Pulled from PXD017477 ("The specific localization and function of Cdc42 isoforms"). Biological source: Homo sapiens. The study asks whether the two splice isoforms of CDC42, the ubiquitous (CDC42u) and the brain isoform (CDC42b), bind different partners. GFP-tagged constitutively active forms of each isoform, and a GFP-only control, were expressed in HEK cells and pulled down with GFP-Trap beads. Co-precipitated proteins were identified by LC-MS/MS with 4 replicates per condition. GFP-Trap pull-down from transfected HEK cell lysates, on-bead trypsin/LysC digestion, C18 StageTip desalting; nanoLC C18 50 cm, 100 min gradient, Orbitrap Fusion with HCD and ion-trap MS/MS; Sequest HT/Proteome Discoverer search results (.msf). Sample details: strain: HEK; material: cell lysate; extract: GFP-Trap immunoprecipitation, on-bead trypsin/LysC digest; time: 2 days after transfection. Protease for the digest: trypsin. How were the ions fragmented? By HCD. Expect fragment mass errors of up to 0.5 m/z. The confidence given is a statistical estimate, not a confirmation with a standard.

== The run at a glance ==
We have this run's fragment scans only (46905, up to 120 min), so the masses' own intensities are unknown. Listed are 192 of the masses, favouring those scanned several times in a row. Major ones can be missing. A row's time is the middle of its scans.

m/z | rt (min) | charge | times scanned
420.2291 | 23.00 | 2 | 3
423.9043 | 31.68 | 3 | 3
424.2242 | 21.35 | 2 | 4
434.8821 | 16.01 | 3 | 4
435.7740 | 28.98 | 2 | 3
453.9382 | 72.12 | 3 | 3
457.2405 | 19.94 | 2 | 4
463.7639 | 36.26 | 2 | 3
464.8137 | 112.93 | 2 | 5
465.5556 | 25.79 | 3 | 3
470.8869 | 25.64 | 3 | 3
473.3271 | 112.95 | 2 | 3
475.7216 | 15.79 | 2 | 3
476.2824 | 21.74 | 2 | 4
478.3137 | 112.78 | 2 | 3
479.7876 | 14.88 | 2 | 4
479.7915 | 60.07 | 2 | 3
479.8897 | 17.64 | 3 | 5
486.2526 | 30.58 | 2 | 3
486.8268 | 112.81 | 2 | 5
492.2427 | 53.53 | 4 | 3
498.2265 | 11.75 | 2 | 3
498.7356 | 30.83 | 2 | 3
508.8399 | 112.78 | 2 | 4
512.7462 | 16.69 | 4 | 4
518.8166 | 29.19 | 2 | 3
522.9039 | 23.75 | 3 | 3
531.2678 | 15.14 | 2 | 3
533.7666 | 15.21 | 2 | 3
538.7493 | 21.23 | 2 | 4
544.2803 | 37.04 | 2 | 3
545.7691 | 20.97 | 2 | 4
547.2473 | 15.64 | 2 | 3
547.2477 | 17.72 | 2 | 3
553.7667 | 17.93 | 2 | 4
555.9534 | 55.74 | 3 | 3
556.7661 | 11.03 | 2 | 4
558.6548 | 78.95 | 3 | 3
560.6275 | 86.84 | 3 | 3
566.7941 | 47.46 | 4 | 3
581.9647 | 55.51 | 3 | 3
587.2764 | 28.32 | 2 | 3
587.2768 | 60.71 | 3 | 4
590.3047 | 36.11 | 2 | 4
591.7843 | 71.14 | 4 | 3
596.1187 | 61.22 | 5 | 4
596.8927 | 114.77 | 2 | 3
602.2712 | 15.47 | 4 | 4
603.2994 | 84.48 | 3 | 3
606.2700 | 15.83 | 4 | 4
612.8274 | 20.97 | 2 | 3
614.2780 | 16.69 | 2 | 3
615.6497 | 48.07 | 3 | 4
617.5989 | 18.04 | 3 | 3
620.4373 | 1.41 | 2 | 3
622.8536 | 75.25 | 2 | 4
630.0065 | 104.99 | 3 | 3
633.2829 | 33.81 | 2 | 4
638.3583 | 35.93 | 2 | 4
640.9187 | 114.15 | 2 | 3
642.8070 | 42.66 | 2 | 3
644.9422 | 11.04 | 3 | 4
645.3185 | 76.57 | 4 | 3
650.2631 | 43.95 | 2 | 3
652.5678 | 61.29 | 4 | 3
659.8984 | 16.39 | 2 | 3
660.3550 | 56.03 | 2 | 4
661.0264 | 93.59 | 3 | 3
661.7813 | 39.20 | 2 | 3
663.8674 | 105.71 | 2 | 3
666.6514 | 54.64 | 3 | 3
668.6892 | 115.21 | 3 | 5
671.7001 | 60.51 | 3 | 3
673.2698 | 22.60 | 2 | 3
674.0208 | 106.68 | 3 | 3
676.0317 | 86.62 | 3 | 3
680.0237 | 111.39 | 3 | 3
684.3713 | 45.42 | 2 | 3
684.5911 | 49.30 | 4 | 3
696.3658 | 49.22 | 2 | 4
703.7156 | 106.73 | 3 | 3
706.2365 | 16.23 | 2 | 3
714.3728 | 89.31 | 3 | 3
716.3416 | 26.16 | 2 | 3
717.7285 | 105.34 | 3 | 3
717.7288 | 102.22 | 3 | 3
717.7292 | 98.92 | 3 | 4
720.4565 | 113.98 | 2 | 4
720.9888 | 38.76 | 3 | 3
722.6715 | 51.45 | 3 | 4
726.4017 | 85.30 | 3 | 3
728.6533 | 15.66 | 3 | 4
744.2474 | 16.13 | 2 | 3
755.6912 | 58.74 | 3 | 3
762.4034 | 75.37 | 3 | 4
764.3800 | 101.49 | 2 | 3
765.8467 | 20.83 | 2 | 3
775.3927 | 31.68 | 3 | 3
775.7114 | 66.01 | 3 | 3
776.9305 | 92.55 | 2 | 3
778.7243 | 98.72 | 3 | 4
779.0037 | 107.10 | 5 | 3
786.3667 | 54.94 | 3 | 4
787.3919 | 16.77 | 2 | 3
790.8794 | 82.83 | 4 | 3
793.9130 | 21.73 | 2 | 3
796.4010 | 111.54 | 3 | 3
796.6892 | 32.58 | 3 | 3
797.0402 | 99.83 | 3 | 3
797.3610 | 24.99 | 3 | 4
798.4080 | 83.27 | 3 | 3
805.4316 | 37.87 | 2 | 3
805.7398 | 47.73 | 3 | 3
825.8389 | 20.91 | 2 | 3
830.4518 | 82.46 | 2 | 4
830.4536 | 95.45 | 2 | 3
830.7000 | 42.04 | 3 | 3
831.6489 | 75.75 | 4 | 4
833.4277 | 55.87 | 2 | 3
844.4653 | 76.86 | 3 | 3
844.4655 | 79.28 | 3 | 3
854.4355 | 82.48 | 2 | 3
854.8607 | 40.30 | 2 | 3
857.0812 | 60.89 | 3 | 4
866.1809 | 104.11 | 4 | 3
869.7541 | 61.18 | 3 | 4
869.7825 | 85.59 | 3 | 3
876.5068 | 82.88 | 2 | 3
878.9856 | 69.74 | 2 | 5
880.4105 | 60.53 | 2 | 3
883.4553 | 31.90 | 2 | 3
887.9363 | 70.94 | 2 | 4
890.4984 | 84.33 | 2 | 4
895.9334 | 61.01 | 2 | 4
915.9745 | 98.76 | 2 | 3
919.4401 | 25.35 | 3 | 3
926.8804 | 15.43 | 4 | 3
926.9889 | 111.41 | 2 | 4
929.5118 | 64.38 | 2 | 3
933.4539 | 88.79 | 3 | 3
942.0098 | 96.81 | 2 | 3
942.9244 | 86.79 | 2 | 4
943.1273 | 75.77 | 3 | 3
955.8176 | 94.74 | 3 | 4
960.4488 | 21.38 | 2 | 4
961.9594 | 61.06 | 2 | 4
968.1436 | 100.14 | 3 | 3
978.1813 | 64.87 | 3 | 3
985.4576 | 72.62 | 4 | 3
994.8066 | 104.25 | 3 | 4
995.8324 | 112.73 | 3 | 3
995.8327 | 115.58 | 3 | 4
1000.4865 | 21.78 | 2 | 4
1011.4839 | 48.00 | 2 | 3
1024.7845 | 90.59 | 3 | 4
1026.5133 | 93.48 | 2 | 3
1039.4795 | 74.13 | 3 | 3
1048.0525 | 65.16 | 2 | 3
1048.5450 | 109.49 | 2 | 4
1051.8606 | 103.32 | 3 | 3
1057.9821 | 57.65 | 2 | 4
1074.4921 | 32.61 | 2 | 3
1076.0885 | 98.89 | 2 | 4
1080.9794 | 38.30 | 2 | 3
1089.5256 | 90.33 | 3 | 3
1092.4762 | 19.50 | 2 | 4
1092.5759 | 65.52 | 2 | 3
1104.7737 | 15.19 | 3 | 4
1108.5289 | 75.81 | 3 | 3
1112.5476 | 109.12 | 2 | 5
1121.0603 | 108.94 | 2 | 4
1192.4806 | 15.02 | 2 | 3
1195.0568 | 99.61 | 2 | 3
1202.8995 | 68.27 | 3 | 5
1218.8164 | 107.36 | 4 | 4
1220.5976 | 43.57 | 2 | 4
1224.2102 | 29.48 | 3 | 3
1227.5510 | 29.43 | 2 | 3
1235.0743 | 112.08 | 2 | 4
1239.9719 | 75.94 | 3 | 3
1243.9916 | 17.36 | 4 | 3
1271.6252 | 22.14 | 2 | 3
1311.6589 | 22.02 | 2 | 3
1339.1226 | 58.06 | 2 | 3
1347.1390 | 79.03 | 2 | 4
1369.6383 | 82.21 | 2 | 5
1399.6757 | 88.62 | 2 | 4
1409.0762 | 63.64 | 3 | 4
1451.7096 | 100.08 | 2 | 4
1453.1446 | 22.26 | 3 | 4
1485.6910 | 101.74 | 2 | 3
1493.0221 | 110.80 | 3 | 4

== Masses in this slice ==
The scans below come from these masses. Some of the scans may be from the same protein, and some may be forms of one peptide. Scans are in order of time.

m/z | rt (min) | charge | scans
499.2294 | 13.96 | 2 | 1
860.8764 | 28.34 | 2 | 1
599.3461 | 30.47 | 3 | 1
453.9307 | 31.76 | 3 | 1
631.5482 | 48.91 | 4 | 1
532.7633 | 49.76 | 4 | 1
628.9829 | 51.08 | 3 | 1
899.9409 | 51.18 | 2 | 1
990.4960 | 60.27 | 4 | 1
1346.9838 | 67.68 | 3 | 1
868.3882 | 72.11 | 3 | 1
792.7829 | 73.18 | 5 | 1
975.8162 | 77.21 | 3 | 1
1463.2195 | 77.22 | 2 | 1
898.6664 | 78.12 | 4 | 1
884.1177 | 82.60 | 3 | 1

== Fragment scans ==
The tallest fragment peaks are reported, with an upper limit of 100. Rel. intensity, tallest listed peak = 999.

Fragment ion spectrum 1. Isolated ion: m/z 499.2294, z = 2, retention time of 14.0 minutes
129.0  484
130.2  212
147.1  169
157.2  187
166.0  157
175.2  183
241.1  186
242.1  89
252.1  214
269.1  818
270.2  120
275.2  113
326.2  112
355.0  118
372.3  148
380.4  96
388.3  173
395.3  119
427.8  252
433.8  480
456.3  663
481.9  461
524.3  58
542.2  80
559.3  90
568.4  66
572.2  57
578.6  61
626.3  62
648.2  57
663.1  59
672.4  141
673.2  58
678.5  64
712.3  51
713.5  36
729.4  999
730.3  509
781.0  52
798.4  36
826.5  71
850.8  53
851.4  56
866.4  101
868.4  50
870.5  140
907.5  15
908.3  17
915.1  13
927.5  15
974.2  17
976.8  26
Fragment assignments: {"y1": 175.2, "y4": 456.3, "y6": 672.4, "y7": 729.4, "y8": 866.4, "y8(2+)": 433.8, "b2": 269.1, "b3": 326.2, "b5": 542.2, "y1-H2O": 157.2, "y5-NH3": 568.4, "y7-NH3": 712.3, "b2-NH3": 252.1, "b5-H2O": 524.3, "a2": 241.1, "y6+i": 673.2, "y7+i": 730.3}
Best hit: MHGSEPPSR
How sure: 0.99

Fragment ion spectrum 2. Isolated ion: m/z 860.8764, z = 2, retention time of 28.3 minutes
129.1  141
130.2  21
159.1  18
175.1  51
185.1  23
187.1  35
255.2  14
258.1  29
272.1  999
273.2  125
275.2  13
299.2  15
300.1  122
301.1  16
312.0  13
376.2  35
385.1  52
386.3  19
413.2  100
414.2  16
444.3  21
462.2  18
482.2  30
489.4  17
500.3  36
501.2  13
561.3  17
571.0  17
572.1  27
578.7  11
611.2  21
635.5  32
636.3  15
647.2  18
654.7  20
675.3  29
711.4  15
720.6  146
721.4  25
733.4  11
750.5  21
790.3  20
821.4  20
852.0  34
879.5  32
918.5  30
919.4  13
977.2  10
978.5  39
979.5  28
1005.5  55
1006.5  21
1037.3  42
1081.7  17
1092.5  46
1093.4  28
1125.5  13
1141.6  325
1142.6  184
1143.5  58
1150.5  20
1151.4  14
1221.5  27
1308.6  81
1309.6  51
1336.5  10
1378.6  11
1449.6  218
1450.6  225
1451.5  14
Fragment assignments: {"y1": 175.1, "y4": 444.3, "y6": 675.3, "y9": 918.5, "y10": 1005.5, "y11": 1092.5, "y12": 1221.5, "y13": 1308.6, "b2": 185.1, "b3": 300.1, "b4": 413.2, "b5": 500.3, "b15": 1449.6, "b5-H2O": 482.2, "a4": 385.1, "a3 or y2": 272.1, "precursor-H2O(2+)": 852.0, "b4+i": 414.2, "b5+i": 501.2, "y9+i": 919.4, "y10+i": 1006.5, "y11+i": 1093.4, "y13+i": 1309.6, "b15+i": 1450.6}
Best hit: [+42.0106]-AADISESSGADCKGDPR
How sure: 0.90

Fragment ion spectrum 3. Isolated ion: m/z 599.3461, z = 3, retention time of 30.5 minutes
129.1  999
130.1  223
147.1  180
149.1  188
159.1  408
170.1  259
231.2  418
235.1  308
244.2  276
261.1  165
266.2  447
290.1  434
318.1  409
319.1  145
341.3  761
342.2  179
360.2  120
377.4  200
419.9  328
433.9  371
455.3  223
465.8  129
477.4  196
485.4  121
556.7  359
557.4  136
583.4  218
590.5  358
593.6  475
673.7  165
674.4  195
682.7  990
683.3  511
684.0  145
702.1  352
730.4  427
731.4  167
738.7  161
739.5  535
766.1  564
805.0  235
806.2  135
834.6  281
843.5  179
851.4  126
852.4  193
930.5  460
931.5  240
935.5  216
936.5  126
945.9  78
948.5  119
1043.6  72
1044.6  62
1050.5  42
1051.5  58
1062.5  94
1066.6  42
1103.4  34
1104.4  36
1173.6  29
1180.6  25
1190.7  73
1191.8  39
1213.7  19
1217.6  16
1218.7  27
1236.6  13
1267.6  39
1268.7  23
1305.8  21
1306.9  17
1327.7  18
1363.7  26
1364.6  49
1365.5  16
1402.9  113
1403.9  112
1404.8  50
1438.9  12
Fragment assignments: {"y1": 147.1, "y2": 244.2, "y3": 341.3, "y4": 455.3, "y5": 583.4, "y6": 730.4, "y7": 843.5, "y8": 930.5, "y8(2+)": 465.8, "y9": 1043.6, "y10": 1190.7, "y11": 1305.8, "y12": 1402.9, "y12(2+)": 702.1, "y13(2+)": 766.1, "y14(2+)": 834.6, "y14(3+)": 556.7, "b2": 266.2, "b6(2+)": 377.4, "b7(2+)": 433.9, "b8(2+)": 477.4, "b9": 1066.6, "b10": 1213.7, "y1-H2O": 129.1, "y10-NH3": 1173.6, "precursor-H2O(3+)": 593.6, "y6+i": 731.4, "y8+i": 931.5, "y10+i": 1191.8, "y11+i": 1306.9, "y12+i": 1403.9}
Best hit: KHKPDFISLFKNPPK
How sure: 0.99

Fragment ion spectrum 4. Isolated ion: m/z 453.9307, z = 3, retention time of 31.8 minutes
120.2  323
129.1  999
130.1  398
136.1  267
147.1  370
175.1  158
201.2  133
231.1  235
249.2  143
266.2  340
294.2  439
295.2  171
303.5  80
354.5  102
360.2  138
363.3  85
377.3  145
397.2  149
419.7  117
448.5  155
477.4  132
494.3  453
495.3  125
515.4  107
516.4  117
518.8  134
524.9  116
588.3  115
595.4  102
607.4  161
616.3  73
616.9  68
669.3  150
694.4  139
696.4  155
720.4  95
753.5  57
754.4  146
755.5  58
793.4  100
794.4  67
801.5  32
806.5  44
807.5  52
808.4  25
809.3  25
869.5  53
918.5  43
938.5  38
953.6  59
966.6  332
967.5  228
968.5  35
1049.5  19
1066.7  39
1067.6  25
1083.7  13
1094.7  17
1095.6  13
Compared with scan 3, the neutral mass is about 436.25 Da lighter. Recurring here: scan 3's b2, b6(2+), b8(2+), b9 and y1. Moved by the same mass: that scan's y6 to 294.2 (y2 here), y8 to 494.3 (y4 here), y10 to 754.4 (y6 here), y11 to 869.5 (y7 here), y12 to 966.6 (y8 here).
Fragment assignments: {"y1": 147.1, "y2": 294.2, "y4": 494.3, "y6": 754.4, "y7": 869.5, "y8": 966.6, "y9": 1094.7, "y10(2+)": 616.3, "b2": 266.2, "b6": 753.5, "b6(2+)": 377.3, "b8": 953.6, "b8(2+)": 477.4, "b9": 1066.7, "y1-H2O": 129.1, "b5-H2O": 588.3, "b9-H2O(2+)": 524.9, "y5 or b10(2+)": 607.4, "imm F": 120.2, "y4+i": 495.3, "y6+i": 755.5, "y8+i": 967.5, "b9+i": 1067.6, "y9+i": 1095.6}
Best hit: KHKPDFISLFK
How sure: 0.99

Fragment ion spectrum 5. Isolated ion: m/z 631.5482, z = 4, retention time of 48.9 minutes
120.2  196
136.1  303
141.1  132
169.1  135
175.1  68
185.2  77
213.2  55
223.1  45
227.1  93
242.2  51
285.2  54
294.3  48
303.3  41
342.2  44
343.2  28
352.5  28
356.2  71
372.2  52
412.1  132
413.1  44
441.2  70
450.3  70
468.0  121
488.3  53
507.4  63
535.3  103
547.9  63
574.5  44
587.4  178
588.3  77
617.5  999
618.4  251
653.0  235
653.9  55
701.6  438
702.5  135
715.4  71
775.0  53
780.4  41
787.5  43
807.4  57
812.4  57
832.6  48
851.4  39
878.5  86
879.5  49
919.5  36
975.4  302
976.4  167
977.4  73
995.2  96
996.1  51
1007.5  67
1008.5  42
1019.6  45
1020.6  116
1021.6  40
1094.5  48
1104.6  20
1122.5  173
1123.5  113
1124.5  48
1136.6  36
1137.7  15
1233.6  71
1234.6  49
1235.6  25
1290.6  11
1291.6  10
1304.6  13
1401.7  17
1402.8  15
Fragment assignments: {"y1": 175.1, "y2": 303.3, "y3": 450.3, "y4": 587.4, "y4(2+)": 294.3, "y5": 715.4, "y6": 878.5, "y7": 1007.5, "y8": 1136.6, "y9": 1233.6, "y9(2+)": 617.5, "y10": 1304.6, "y10(2+)": 653.0, "y11": 1401.7, "y11(2+)": 701.6, "y11(3+)": 468.0, "y12(2+)": 775.0, "y13(2+)": 832.6, "y16(2+)": 995.2, "b4": 535.3, "b8": 975.4, "b8(2+)": 488.3, "b9": 1122.5, "b11": 1290.6, "y2-H2O": 285.2, "a2": 223.1, "a9": 1094.5, "imm F": 120.2, "imm Y": 136.1, "y4+i": 588.3, "y6+i": 879.5, "b8+i": 976.4, "y7+i": 1008.5, "b9+i": 1123.5, "y8+i": 1137.7, "y9+i": 1234.6, "b11+i": 1291.6, "y11+i": 1402.8}
Best hit: YSFHPVEDFPAPEEYKHFQR
How sure: 0.99

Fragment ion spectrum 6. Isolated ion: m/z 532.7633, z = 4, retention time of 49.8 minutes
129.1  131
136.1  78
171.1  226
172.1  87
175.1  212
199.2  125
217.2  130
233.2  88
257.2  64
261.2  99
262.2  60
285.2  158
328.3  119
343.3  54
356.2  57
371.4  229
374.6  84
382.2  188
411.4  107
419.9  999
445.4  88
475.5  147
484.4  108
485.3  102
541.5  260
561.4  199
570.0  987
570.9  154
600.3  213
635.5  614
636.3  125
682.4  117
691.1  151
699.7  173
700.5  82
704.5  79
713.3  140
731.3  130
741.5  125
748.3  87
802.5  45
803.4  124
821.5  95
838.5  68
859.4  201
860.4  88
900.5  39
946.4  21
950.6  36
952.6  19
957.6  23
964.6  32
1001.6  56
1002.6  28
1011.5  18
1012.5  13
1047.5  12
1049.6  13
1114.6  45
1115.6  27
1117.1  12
Fragment assignments: {"y1": 175.1, "y6": 741.5, "y6(2+)": 371.4, "y7": 838.5, "y7(2+)": 419.9, "y8(2+)": 484.4, "y9(2+)": 541.5, "y10(2+)": 570.0, "y11(2+)": 635.5, "y12(2+)": 699.7, "b3": 382.2, "b5": 600.3, "b6": 731.3, "b7": 859.4, "b9": 1047.5, "y7-NH3": 821.5, "y8-NH3": 950.6, "b6-H2O": 713.3, "a2": 217.2, "b7+i": 860.4}
Best hit: MIHMSMQMGNEPPISLRR
How sure: 0.99

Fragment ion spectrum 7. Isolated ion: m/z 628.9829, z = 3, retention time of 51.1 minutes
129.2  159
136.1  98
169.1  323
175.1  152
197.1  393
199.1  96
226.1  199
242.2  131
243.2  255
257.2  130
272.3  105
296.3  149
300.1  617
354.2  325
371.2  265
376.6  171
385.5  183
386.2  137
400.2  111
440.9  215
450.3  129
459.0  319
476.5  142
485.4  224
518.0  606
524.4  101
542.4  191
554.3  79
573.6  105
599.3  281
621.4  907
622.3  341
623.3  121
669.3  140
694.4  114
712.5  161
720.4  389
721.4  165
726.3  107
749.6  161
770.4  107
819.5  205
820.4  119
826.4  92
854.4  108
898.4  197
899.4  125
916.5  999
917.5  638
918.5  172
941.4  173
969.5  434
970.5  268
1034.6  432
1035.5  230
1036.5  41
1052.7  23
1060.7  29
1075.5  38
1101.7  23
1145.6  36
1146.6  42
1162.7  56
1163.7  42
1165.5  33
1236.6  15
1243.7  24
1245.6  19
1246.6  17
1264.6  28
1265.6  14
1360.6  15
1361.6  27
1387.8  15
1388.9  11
Fragment assignments: {"y1": 175.1, "y4": 621.4, "y5": 720.4, "y6": 819.5, "y7": 916.5, "y7(2+)": 459.0, "b5": 554.3, "b6": 669.3, "b7": 770.4, "b8": 898.4, "b9": 969.5, "b9(2+)": 485.4, "b11": 1165.5, "b12": 1264.6, "b13": 1361.6, "b8-H2O(2+)": 440.9, "a3": 242.2, "imm Y": 136.1, "y4+i": 622.3, "y5+i": 721.4, "y6+i": 820.4, "b8+i": 899.4, "y7+i": 917.5, "b9+i": 970.5, "b12+i": 1265.6}
Best hit: DGPRQDTQAPVVPYWR
How sure: 0.99

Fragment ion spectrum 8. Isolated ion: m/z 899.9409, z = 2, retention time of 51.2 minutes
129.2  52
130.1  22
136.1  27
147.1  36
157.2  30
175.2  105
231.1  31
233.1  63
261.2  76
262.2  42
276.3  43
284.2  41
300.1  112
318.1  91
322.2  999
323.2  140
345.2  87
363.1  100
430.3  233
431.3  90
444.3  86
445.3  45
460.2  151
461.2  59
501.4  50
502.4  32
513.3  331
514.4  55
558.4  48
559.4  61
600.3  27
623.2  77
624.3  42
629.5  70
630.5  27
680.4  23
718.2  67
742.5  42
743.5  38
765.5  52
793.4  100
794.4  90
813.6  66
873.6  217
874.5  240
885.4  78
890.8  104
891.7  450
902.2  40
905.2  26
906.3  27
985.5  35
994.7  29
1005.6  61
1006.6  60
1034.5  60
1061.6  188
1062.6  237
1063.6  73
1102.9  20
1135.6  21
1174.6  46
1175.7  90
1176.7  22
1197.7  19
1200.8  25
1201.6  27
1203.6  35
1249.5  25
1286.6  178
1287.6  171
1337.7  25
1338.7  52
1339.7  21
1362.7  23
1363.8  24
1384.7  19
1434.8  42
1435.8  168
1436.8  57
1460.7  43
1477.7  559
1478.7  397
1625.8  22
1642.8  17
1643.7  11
Fragment assignments: {"y1": 175.2, "y2": 322.2, "y6": 765.5, "y11": 1286.6, "y14": 1642.8, "b4": 513.3, "b10": 1135.6, "b11": 1249.5, "b12": 1362.7, "b13": 1477.7, "y1-H2O": 157.2, "y12-NH3": 1384.7, "y14-NH3": 1625.8, "b8-H2O(2+)": 444.3, "b13-NH3": 1460.7, "a1": 129.2, "precursor-H2O(2+)": 890.8, "b4+i": 514.4, "y11+i": 1287.6, "b12+i": 1363.8, "b13+i": 1478.7, "y14+i": 1643.7}
Best hit: RLQDSFASETNLDFR
How sure: 0.99

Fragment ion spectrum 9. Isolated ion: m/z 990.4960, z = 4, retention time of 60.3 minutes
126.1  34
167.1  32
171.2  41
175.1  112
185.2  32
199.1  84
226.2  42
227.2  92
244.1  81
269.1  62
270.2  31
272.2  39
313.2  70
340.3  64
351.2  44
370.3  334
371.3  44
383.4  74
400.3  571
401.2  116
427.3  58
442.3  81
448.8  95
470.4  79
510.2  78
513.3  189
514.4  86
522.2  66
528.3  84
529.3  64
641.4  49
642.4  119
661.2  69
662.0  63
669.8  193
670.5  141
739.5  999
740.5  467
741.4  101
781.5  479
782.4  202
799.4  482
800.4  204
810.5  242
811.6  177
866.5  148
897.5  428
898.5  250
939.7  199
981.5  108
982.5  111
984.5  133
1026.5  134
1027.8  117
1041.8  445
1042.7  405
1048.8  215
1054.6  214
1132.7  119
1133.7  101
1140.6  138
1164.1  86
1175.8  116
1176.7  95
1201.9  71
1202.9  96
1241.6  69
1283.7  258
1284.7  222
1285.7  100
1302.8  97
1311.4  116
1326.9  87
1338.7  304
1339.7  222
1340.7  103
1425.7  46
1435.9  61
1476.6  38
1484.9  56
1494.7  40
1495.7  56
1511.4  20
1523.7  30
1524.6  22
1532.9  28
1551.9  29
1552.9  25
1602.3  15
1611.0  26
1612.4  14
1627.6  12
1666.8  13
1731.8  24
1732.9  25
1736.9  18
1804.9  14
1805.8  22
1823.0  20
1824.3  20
Fragment assignments: {"y1": 175.1, "y3": 400.3, "y4": 513.3, "y5": 642.4, "y6": 739.5, "y6(2+)": 370.3, "y7": 810.5, "y8": 897.5, "y9": 1026.5, "y10": 1140.6, "y11": 1241.6, "y12": 1338.7, "y12(2+)": 669.8, "y13": 1425.7, "y16": 1666.8, "y18(2+)": 939.7, "y30(3+)": 1054.6, "b6": 528.3, "b9": 799.4, "b10(2+)": 448.8, "b17": 1731.8, "b17(2+)": 866.5, "b21(2+)": 1041.8, "b24(2+)": 1175.8, "b27(2+)": 1311.4, "b33(2+)": 1611.0, "y14-H2O": 1494.7, "y14-NH3": 1495.7, "b6-H2O": 510.2, "b9-H2O": 781.5, "y3+i": 401.2, "y4+i": 514.4, "y6+i": 740.5, "b9+i": 800.4, "y8+i": 898.5, "y12+i": 1339.7, "b17+i": 1732.9}
Best hit: TGPSGQSLAPPPPPYRQPPGVPNGPSSPTNESAPELPQR
How sure: 0.98

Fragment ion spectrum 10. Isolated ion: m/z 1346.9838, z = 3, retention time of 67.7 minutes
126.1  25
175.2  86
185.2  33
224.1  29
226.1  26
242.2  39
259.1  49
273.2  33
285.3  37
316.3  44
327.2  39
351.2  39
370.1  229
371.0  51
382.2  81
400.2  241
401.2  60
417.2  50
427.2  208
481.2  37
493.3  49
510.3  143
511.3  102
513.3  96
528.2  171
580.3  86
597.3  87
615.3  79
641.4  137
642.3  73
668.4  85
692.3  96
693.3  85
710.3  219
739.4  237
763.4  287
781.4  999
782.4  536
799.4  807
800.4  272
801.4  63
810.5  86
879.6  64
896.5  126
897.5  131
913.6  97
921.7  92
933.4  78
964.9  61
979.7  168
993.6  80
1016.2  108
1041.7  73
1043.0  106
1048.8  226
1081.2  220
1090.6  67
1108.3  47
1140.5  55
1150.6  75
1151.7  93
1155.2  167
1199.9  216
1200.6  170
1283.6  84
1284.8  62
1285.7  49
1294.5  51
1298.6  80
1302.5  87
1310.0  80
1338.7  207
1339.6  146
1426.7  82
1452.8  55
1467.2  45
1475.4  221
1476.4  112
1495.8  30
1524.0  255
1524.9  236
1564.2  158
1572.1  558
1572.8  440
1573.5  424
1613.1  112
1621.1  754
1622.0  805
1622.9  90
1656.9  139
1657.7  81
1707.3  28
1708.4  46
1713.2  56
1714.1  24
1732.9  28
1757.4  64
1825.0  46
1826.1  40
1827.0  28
Against scan 9, this peptide measures about 79.97 Da heavier. The peaks in common include that scan's b21(2+), y1, y4, y6, y7, y8, y10 and y12.
Fragment assignments: {"y1": 175.2, "y4": 513.3, "y6": 739.4, "y7": 810.5, "y8": 897.5, "y10": 1140.5, "y12": 1338.7, "y26(2+)": 1426.7, "y27(2+)": 1475.4, "y28(2+)": 1524.0, "y30(2+)": 1621.1, "b6": 528.2, "b7": 615.3, "b9": 799.4, "b10": 896.5, "b11": 993.6, "b12": 1090.6, "b21(2+)": 1041.7, "y33-H3PO4(2+)": 1707.3, "b6-H2O": 510.3, "b7-H2O": 597.3, "b8-H2O": 710.3, "b9-H2O": 781.4, "b27-H3PO4(2+)": 1302.5, "b5-H2O or y3-H2O": 382.2, "y3 or b5": 400.2, "b22-H2O(2+) or y30(3+)": 1081.2, "y29(2+) or b31(2+)": 1572.1, "b9-H2O+i": 782.4, "b9+i": 800.4, "y12+i": 1339.6}
Best hit: TGPSGQSLAPPPPPYRQPPGVPNGPSS(ph)PTNESAPELPQR
How sure: 0.70
Lower-ranked matches: TGPSGQSLAPPPPPYRQPPGVPNGPS(ph)SPTNESAPELPQR 0.15; another sequence or form 0.15

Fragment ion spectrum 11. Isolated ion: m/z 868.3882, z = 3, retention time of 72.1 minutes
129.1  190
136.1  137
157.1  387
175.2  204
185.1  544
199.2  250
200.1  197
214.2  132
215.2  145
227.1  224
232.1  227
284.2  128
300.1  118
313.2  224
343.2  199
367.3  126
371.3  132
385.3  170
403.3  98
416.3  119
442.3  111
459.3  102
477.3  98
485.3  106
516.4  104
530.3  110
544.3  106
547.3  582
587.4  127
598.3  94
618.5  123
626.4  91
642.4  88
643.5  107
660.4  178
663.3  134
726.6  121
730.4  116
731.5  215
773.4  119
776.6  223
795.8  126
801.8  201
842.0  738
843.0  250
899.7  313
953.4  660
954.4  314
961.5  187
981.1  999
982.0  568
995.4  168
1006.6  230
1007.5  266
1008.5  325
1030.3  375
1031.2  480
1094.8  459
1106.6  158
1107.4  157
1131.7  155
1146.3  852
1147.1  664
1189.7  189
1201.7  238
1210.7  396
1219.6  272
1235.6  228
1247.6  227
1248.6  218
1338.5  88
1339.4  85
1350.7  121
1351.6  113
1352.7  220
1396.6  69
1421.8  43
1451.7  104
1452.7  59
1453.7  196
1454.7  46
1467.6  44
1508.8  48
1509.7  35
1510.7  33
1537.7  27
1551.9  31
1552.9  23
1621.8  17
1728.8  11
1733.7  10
Fragment assignments: {"y1": 175.2, "y8": 953.4, "y8(2+)": 477.3, "y13": 1551.9, "y13(2+)": 776.6, "y14(2+)": 842.0, "y15(2+)": 899.7, "y16(2+)": 981.1, "y17(2+)": 1030.3, "y18(2+)": 1094.8, "y18(3+)": 730.4, "y19(2+)": 1146.3, "b2": 185.1, "b3": 313.2, "b4": 416.3, "b5": 544.3, "b6": 643.5, "a2 or y1-H2O": 157.1, "imm Y": 136.1, "y8+i": 954.4, "y13+i": 1552.9}
Best hit: LAQCQVYDMRPETDPQSMFGMR
How sure: 0.90

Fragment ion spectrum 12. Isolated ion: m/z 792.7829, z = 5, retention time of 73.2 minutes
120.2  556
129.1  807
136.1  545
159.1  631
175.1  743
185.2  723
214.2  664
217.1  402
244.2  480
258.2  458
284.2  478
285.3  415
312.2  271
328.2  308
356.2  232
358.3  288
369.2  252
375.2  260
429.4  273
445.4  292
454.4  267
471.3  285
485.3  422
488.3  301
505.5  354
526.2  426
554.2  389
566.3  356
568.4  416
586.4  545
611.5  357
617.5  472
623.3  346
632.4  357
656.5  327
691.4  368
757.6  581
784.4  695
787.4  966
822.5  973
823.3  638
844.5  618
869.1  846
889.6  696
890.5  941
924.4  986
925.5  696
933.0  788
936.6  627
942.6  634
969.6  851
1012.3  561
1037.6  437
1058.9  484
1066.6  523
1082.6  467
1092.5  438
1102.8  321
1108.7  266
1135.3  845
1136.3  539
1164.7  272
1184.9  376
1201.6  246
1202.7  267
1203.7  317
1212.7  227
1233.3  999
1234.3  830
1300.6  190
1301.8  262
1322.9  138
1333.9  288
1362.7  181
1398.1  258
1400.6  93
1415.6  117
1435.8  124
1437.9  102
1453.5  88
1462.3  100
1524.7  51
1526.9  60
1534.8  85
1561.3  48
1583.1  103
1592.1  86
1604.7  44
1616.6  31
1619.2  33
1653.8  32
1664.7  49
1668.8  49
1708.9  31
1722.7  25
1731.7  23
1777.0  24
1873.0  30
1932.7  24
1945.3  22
Fragment assignments: {"y1": 175.1, "y4": 554.2, "y5": 691.4, "y11": 1435.8, "y12": 1583.1, "y17(2+)": 1135.3, "y18(2+)": 1184.9, "y19(2+)": 1233.3, "y19(3+)": 822.5, "y22(2+)": 1333.9, "y24(2+)": 1398.1, "y31(3+)": 1201.6, "b2": 214.2, "b4": 358.3, "b5": 445.4, "b9": 924.4, "b10": 1037.6, "b19(2+) or y22(3+)": 889.6, "imm F": 120.2, "imm Y": 136.1, "imm W": 159.1, "b9+i": 925.5}
Best hit: VNGSSHVENIQGAGGSPVSWEHFFHSLMLYHEHLR with an M+1 precursor
How sure: 0.98

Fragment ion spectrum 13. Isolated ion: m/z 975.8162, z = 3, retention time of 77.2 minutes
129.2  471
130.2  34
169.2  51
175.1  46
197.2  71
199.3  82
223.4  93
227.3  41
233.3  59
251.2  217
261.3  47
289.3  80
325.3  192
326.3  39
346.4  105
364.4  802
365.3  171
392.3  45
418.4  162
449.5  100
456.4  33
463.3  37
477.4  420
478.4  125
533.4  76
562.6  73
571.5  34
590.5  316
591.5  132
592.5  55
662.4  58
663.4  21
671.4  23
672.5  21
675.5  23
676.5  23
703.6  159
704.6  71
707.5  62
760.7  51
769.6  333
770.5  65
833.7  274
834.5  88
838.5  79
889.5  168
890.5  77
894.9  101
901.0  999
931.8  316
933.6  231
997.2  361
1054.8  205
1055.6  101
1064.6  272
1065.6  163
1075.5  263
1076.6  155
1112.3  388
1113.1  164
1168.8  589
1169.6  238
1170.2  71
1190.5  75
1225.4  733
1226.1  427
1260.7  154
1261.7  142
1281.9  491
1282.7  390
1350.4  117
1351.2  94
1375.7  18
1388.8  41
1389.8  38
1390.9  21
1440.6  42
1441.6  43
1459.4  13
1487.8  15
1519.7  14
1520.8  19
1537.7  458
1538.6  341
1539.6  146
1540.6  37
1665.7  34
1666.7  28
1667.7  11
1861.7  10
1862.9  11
Fragment assignments: {"y1": 175.1, "y2": 289.3, "y3": 418.4, "y4": 533.4, "y5": 662.4, "y8": 889.5, "y10": 1075.5, "y11": 1190.5, "y13": 1440.6, "y14": 1537.7, "y14(2+)": 769.6, "y15": 1665.7, "y15(2+)": 833.7, "y17(2+)": 931.8, "y18(2+)": 997.2, "y19(2+)": 1054.8, "y20(2+)": 1112.3, "y21(2+)": 1168.8, "y22(2+)": 1225.4, "y23(2+)": 1281.9, "y24(2+)": 1350.4, "b2": 227.3, "b3": 364.4, "b4": 477.4, "b5": 590.5, "b6": 703.6, "b8": 933.6, "b9": 1064.6, "b11": 1260.7, "b12": 1388.8, "a2": 199.3, "a4": 449.5, "a6": 675.5, "b3+i": 365.3, "b4+i": 478.4, "b5+i": 591.5, "y5+i": 663.4, "b6+i": 704.6, "y8+i": 890.5, "b9+i": 1065.6, "y10+i": 1076.6, "b11+i": 1261.7, "b12+i": 1389.8, "y13+i": 1441.6, "y14+i": 1538.6, "y15+i": 1666.7}
Best hit: LLHLLLDDMPVKPYSDGEGGIEDENR
How sure: 0.99

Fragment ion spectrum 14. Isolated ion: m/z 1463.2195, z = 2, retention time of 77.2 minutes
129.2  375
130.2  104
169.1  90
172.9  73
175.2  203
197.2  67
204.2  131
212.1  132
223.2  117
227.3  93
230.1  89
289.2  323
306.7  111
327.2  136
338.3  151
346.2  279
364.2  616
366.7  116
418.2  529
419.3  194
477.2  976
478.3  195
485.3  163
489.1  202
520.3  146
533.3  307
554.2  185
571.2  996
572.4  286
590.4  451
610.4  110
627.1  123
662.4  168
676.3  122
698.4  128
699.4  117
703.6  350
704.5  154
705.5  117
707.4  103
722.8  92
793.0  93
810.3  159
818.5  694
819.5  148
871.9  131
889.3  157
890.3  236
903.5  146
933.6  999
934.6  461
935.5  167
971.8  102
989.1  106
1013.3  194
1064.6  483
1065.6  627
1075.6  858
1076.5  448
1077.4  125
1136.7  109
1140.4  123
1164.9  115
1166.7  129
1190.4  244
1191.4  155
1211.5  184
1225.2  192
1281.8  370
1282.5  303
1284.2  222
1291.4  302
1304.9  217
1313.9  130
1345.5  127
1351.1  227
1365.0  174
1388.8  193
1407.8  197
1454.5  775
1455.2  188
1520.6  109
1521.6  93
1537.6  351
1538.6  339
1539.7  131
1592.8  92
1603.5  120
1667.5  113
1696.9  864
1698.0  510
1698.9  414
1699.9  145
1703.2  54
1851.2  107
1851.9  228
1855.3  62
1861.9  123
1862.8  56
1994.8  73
The same neutral mass as scan 13, in a different charge state and at about the same time. The peaks in common include that scan's y3, y4, y8, y10, y11, y14, y22(2+) and y23(2+).
Fragment assignments: {"y1": 175.2, "y2": 289.2, "y3": 418.2, "y4": 533.3, "y8": 889.3, "y10": 1075.6, "y11": 1190.4, "y14": 1537.6, "y17": 1861.9, "y22(2+)": 1225.2, "y23(2+)": 1281.8, "b2": 227.3, "b3": 364.2, "b4": 477.2, "b5": 590.4, "b6": 703.6, "b7": 818.5, "b8": 933.6, "b9": 1064.6, "b12": 1388.8, "b3-H2O": 346.2, "precursor-H2O(2+)": 1454.5, "y3+i": 419.3, "b4+i": 478.3, "b6+i": 704.5, "b7+i": 819.5, "b8+i": 934.6, "y10+i": 1076.5, "y11+i": 1191.4, "y14+i": 1538.6, "y17+i": 1862.8}
Best hit: LLHLLLDDMPVKPYSDGEGGIEDENR
How sure: 0.99

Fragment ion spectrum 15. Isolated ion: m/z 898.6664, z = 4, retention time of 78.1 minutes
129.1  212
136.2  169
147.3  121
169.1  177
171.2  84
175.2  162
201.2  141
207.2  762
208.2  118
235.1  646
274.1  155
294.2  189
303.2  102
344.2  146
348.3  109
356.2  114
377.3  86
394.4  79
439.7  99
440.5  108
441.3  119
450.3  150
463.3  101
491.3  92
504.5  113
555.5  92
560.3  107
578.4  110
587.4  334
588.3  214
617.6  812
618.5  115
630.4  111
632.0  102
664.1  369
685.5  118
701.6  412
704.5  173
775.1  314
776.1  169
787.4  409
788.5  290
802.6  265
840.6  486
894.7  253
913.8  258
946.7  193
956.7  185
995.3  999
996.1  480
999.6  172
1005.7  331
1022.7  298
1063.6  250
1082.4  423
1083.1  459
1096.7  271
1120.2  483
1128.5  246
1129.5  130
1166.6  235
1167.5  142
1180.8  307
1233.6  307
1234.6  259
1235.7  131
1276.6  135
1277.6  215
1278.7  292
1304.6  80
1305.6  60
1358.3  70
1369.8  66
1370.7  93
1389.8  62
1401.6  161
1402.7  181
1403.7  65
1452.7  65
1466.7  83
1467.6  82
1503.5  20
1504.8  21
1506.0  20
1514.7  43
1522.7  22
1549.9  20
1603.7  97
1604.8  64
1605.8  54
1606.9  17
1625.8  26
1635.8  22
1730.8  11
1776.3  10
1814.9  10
Against scan 5, this peptide measures about 1068.47 Da heavier. Recurring here: scan 5's y4(2+), y9, y9(2+), y10, y11, y11(2+), y12(2+) and y16(2+). Shifted by that mass, divided by the ion's charge: scan 5's b4 to 1603.7 (b13 here), b8(2+) to 1022.7 (b17(2+) here).
Fragment assignments: {"y1": 175.2, "y2": 303.2, "y3": 450.3, "y4": 587.4, "y4(2+)": 294.2, "y6(2+)": 439.7, "y7(2+)": 504.5, "y9": 1233.6, "y9(2+)": 617.6, "y10": 1304.6, "y11": 1401.6, "y11(2+)": 701.6, "y12(2+)": 775.1, "y15(2+)": 946.7, "y16(2+)": 995.3, "y16(3+)": 664.1, "y17(2+)": 1063.6, "y19(2+)": 1180.8, "y22(2+)": 1369.8, "y22(3+)": 913.8, "y24(3+)": 1005.7, "y26(3+)": 1082.4, "y27(3+)": 1120.2, "b2": 235.1, "b3": 348.3, "b4": 463.3, "b5": 578.4, "b12": 1466.7, "b13": 1603.7, "b13(2+)": 802.6, "b17(2+)": 1022.7, "b25(2+)": 1503.5, "b5-H2O": 560.3, "a2": 207.2, "b20(3+) or y19(3+)": 787.4, "y23(3+) or b16-NH3(2+)": 956.7, "imm Y": 136.2, "y9+i": 1234.6, "y10+i": 1305.6, "b12+i": 1467.6, "b13+i": 1604.8}
Best hit: SFLDDFESKYSFHPVEDFPAPEEYKHFQR
How sure: 0.99

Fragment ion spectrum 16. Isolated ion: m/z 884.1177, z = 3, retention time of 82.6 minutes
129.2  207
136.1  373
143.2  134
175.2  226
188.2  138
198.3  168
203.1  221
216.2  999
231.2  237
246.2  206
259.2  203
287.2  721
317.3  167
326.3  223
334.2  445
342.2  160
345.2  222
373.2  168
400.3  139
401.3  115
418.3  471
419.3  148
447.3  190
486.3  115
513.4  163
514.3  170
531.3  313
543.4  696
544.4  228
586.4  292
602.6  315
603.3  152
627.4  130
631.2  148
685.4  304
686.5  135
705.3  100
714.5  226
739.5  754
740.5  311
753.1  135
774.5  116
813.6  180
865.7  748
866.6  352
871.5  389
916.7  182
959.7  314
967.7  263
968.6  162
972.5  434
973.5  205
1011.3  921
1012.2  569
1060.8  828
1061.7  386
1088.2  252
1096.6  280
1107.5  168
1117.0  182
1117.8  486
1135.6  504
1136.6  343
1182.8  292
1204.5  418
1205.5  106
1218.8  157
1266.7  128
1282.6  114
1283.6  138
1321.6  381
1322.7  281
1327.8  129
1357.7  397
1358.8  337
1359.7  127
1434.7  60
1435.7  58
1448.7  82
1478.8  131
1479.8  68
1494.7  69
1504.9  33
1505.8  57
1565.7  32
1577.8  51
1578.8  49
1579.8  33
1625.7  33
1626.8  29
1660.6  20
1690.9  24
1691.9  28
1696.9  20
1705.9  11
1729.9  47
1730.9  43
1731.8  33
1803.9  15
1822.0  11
Fragment assignments: {"y3": 317.3, "y5": 543.4, "y7": 739.5, "y9": 967.7, "y12(2+)": 631.2, "y13": 1357.7, "y14": 1504.9, "y14(2+)": 753.1, "y16": 1729.9, "y16(2+)": 865.7, "y18(2+)": 959.7, "y19(2+)": 1011.3, "y20(2+)": 1060.8, "y21(2+)": 1117.0, "y22(2+)": 1182.8, "b2": 216.2, "b3": 287.2, "b4": 418.3, "b5": 531.3, "y1-H2O": 129.2, "b4-H2O": 400.3, "b5-H2O": 513.4, "b5-NH3": 514.3, "a2": 188.2, "a3": 259.2, "b4+i": 419.3, "y5+i": 544.4, "y7+i": 740.5, "y9+i": 968.6, "y13+i": 1358.8, "y16+i": 1730.9}
Best hit: NTAMLVCSTPQFPHGVIDPVPEVAK
How sure: 0.90

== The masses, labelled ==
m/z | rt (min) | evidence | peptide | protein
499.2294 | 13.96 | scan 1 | MHGSEPPSR | WIPF2
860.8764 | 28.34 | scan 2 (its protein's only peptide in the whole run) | [+42.0106]-AADISESSGADCKGDPR | DENR (rests on one peptide)
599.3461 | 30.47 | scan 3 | KHKPDFISLFKNPPK | NUP205
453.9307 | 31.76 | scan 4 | KHKPDFISLFK | NUP205
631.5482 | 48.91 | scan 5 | YSFHPVEDFPAPEEYKHFQR | WIPF2
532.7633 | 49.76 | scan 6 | MIHMSMQMGNEPPISLRR | NUP205
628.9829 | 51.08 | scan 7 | DGPRQDTQAPVVPYWR | NUP205
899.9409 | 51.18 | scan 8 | RLQDSFASETNLDFR | NUP205
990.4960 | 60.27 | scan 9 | TGPSGQSLAPPPPPYRQPPGVPNGPSSPTNESAPELPQR | WIPF2
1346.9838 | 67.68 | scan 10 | TGPSGQSLAPPPPPYRQPPGVPNGPSS(ph)PTNESAPELPQR (site uncertain) | WIPF2
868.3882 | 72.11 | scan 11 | LAQCQVYDMRPETDPQSMFGMR | NUP205
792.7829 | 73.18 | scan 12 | VNGSSHVENIQGAGGSPVSWEHFFHSLMLYHEHLR with an M+1 precursor | NUP205
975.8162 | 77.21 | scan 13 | LLHLLLDDMPVKPYSDGEGGIEDENR | NUP205
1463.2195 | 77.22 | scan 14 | LLHLLLDDMPVKPYSDGEGGIEDENR | NUP205
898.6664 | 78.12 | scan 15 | SFLDDFESKYSFHPVEDFPAPEEYKHFQR | WIPF2
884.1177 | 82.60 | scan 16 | NTAMLVCSTPQFPHGVIDPVPEVAK | SGPL1

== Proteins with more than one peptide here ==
- Scans 1, 5, 9, 10 and 15: 4 peptides of WAS/WASL-interacting protein family member 2 (WIPF2, Q8TF74). These scans cover residues 241-279, 348-356 and 391-419 of its 440 residues.
- Scans 3, 4, 6, 7, 8, 11, 12, 13 and 14: 8 peptides of Nuclear pore complex protein Nup205 (NUP205, Q92621). These scans cover residues 45-59, 420-437, 536-570, 1139-1164, 1582-1603, 1793-1808 and 1935-1949 of its 2012 residues.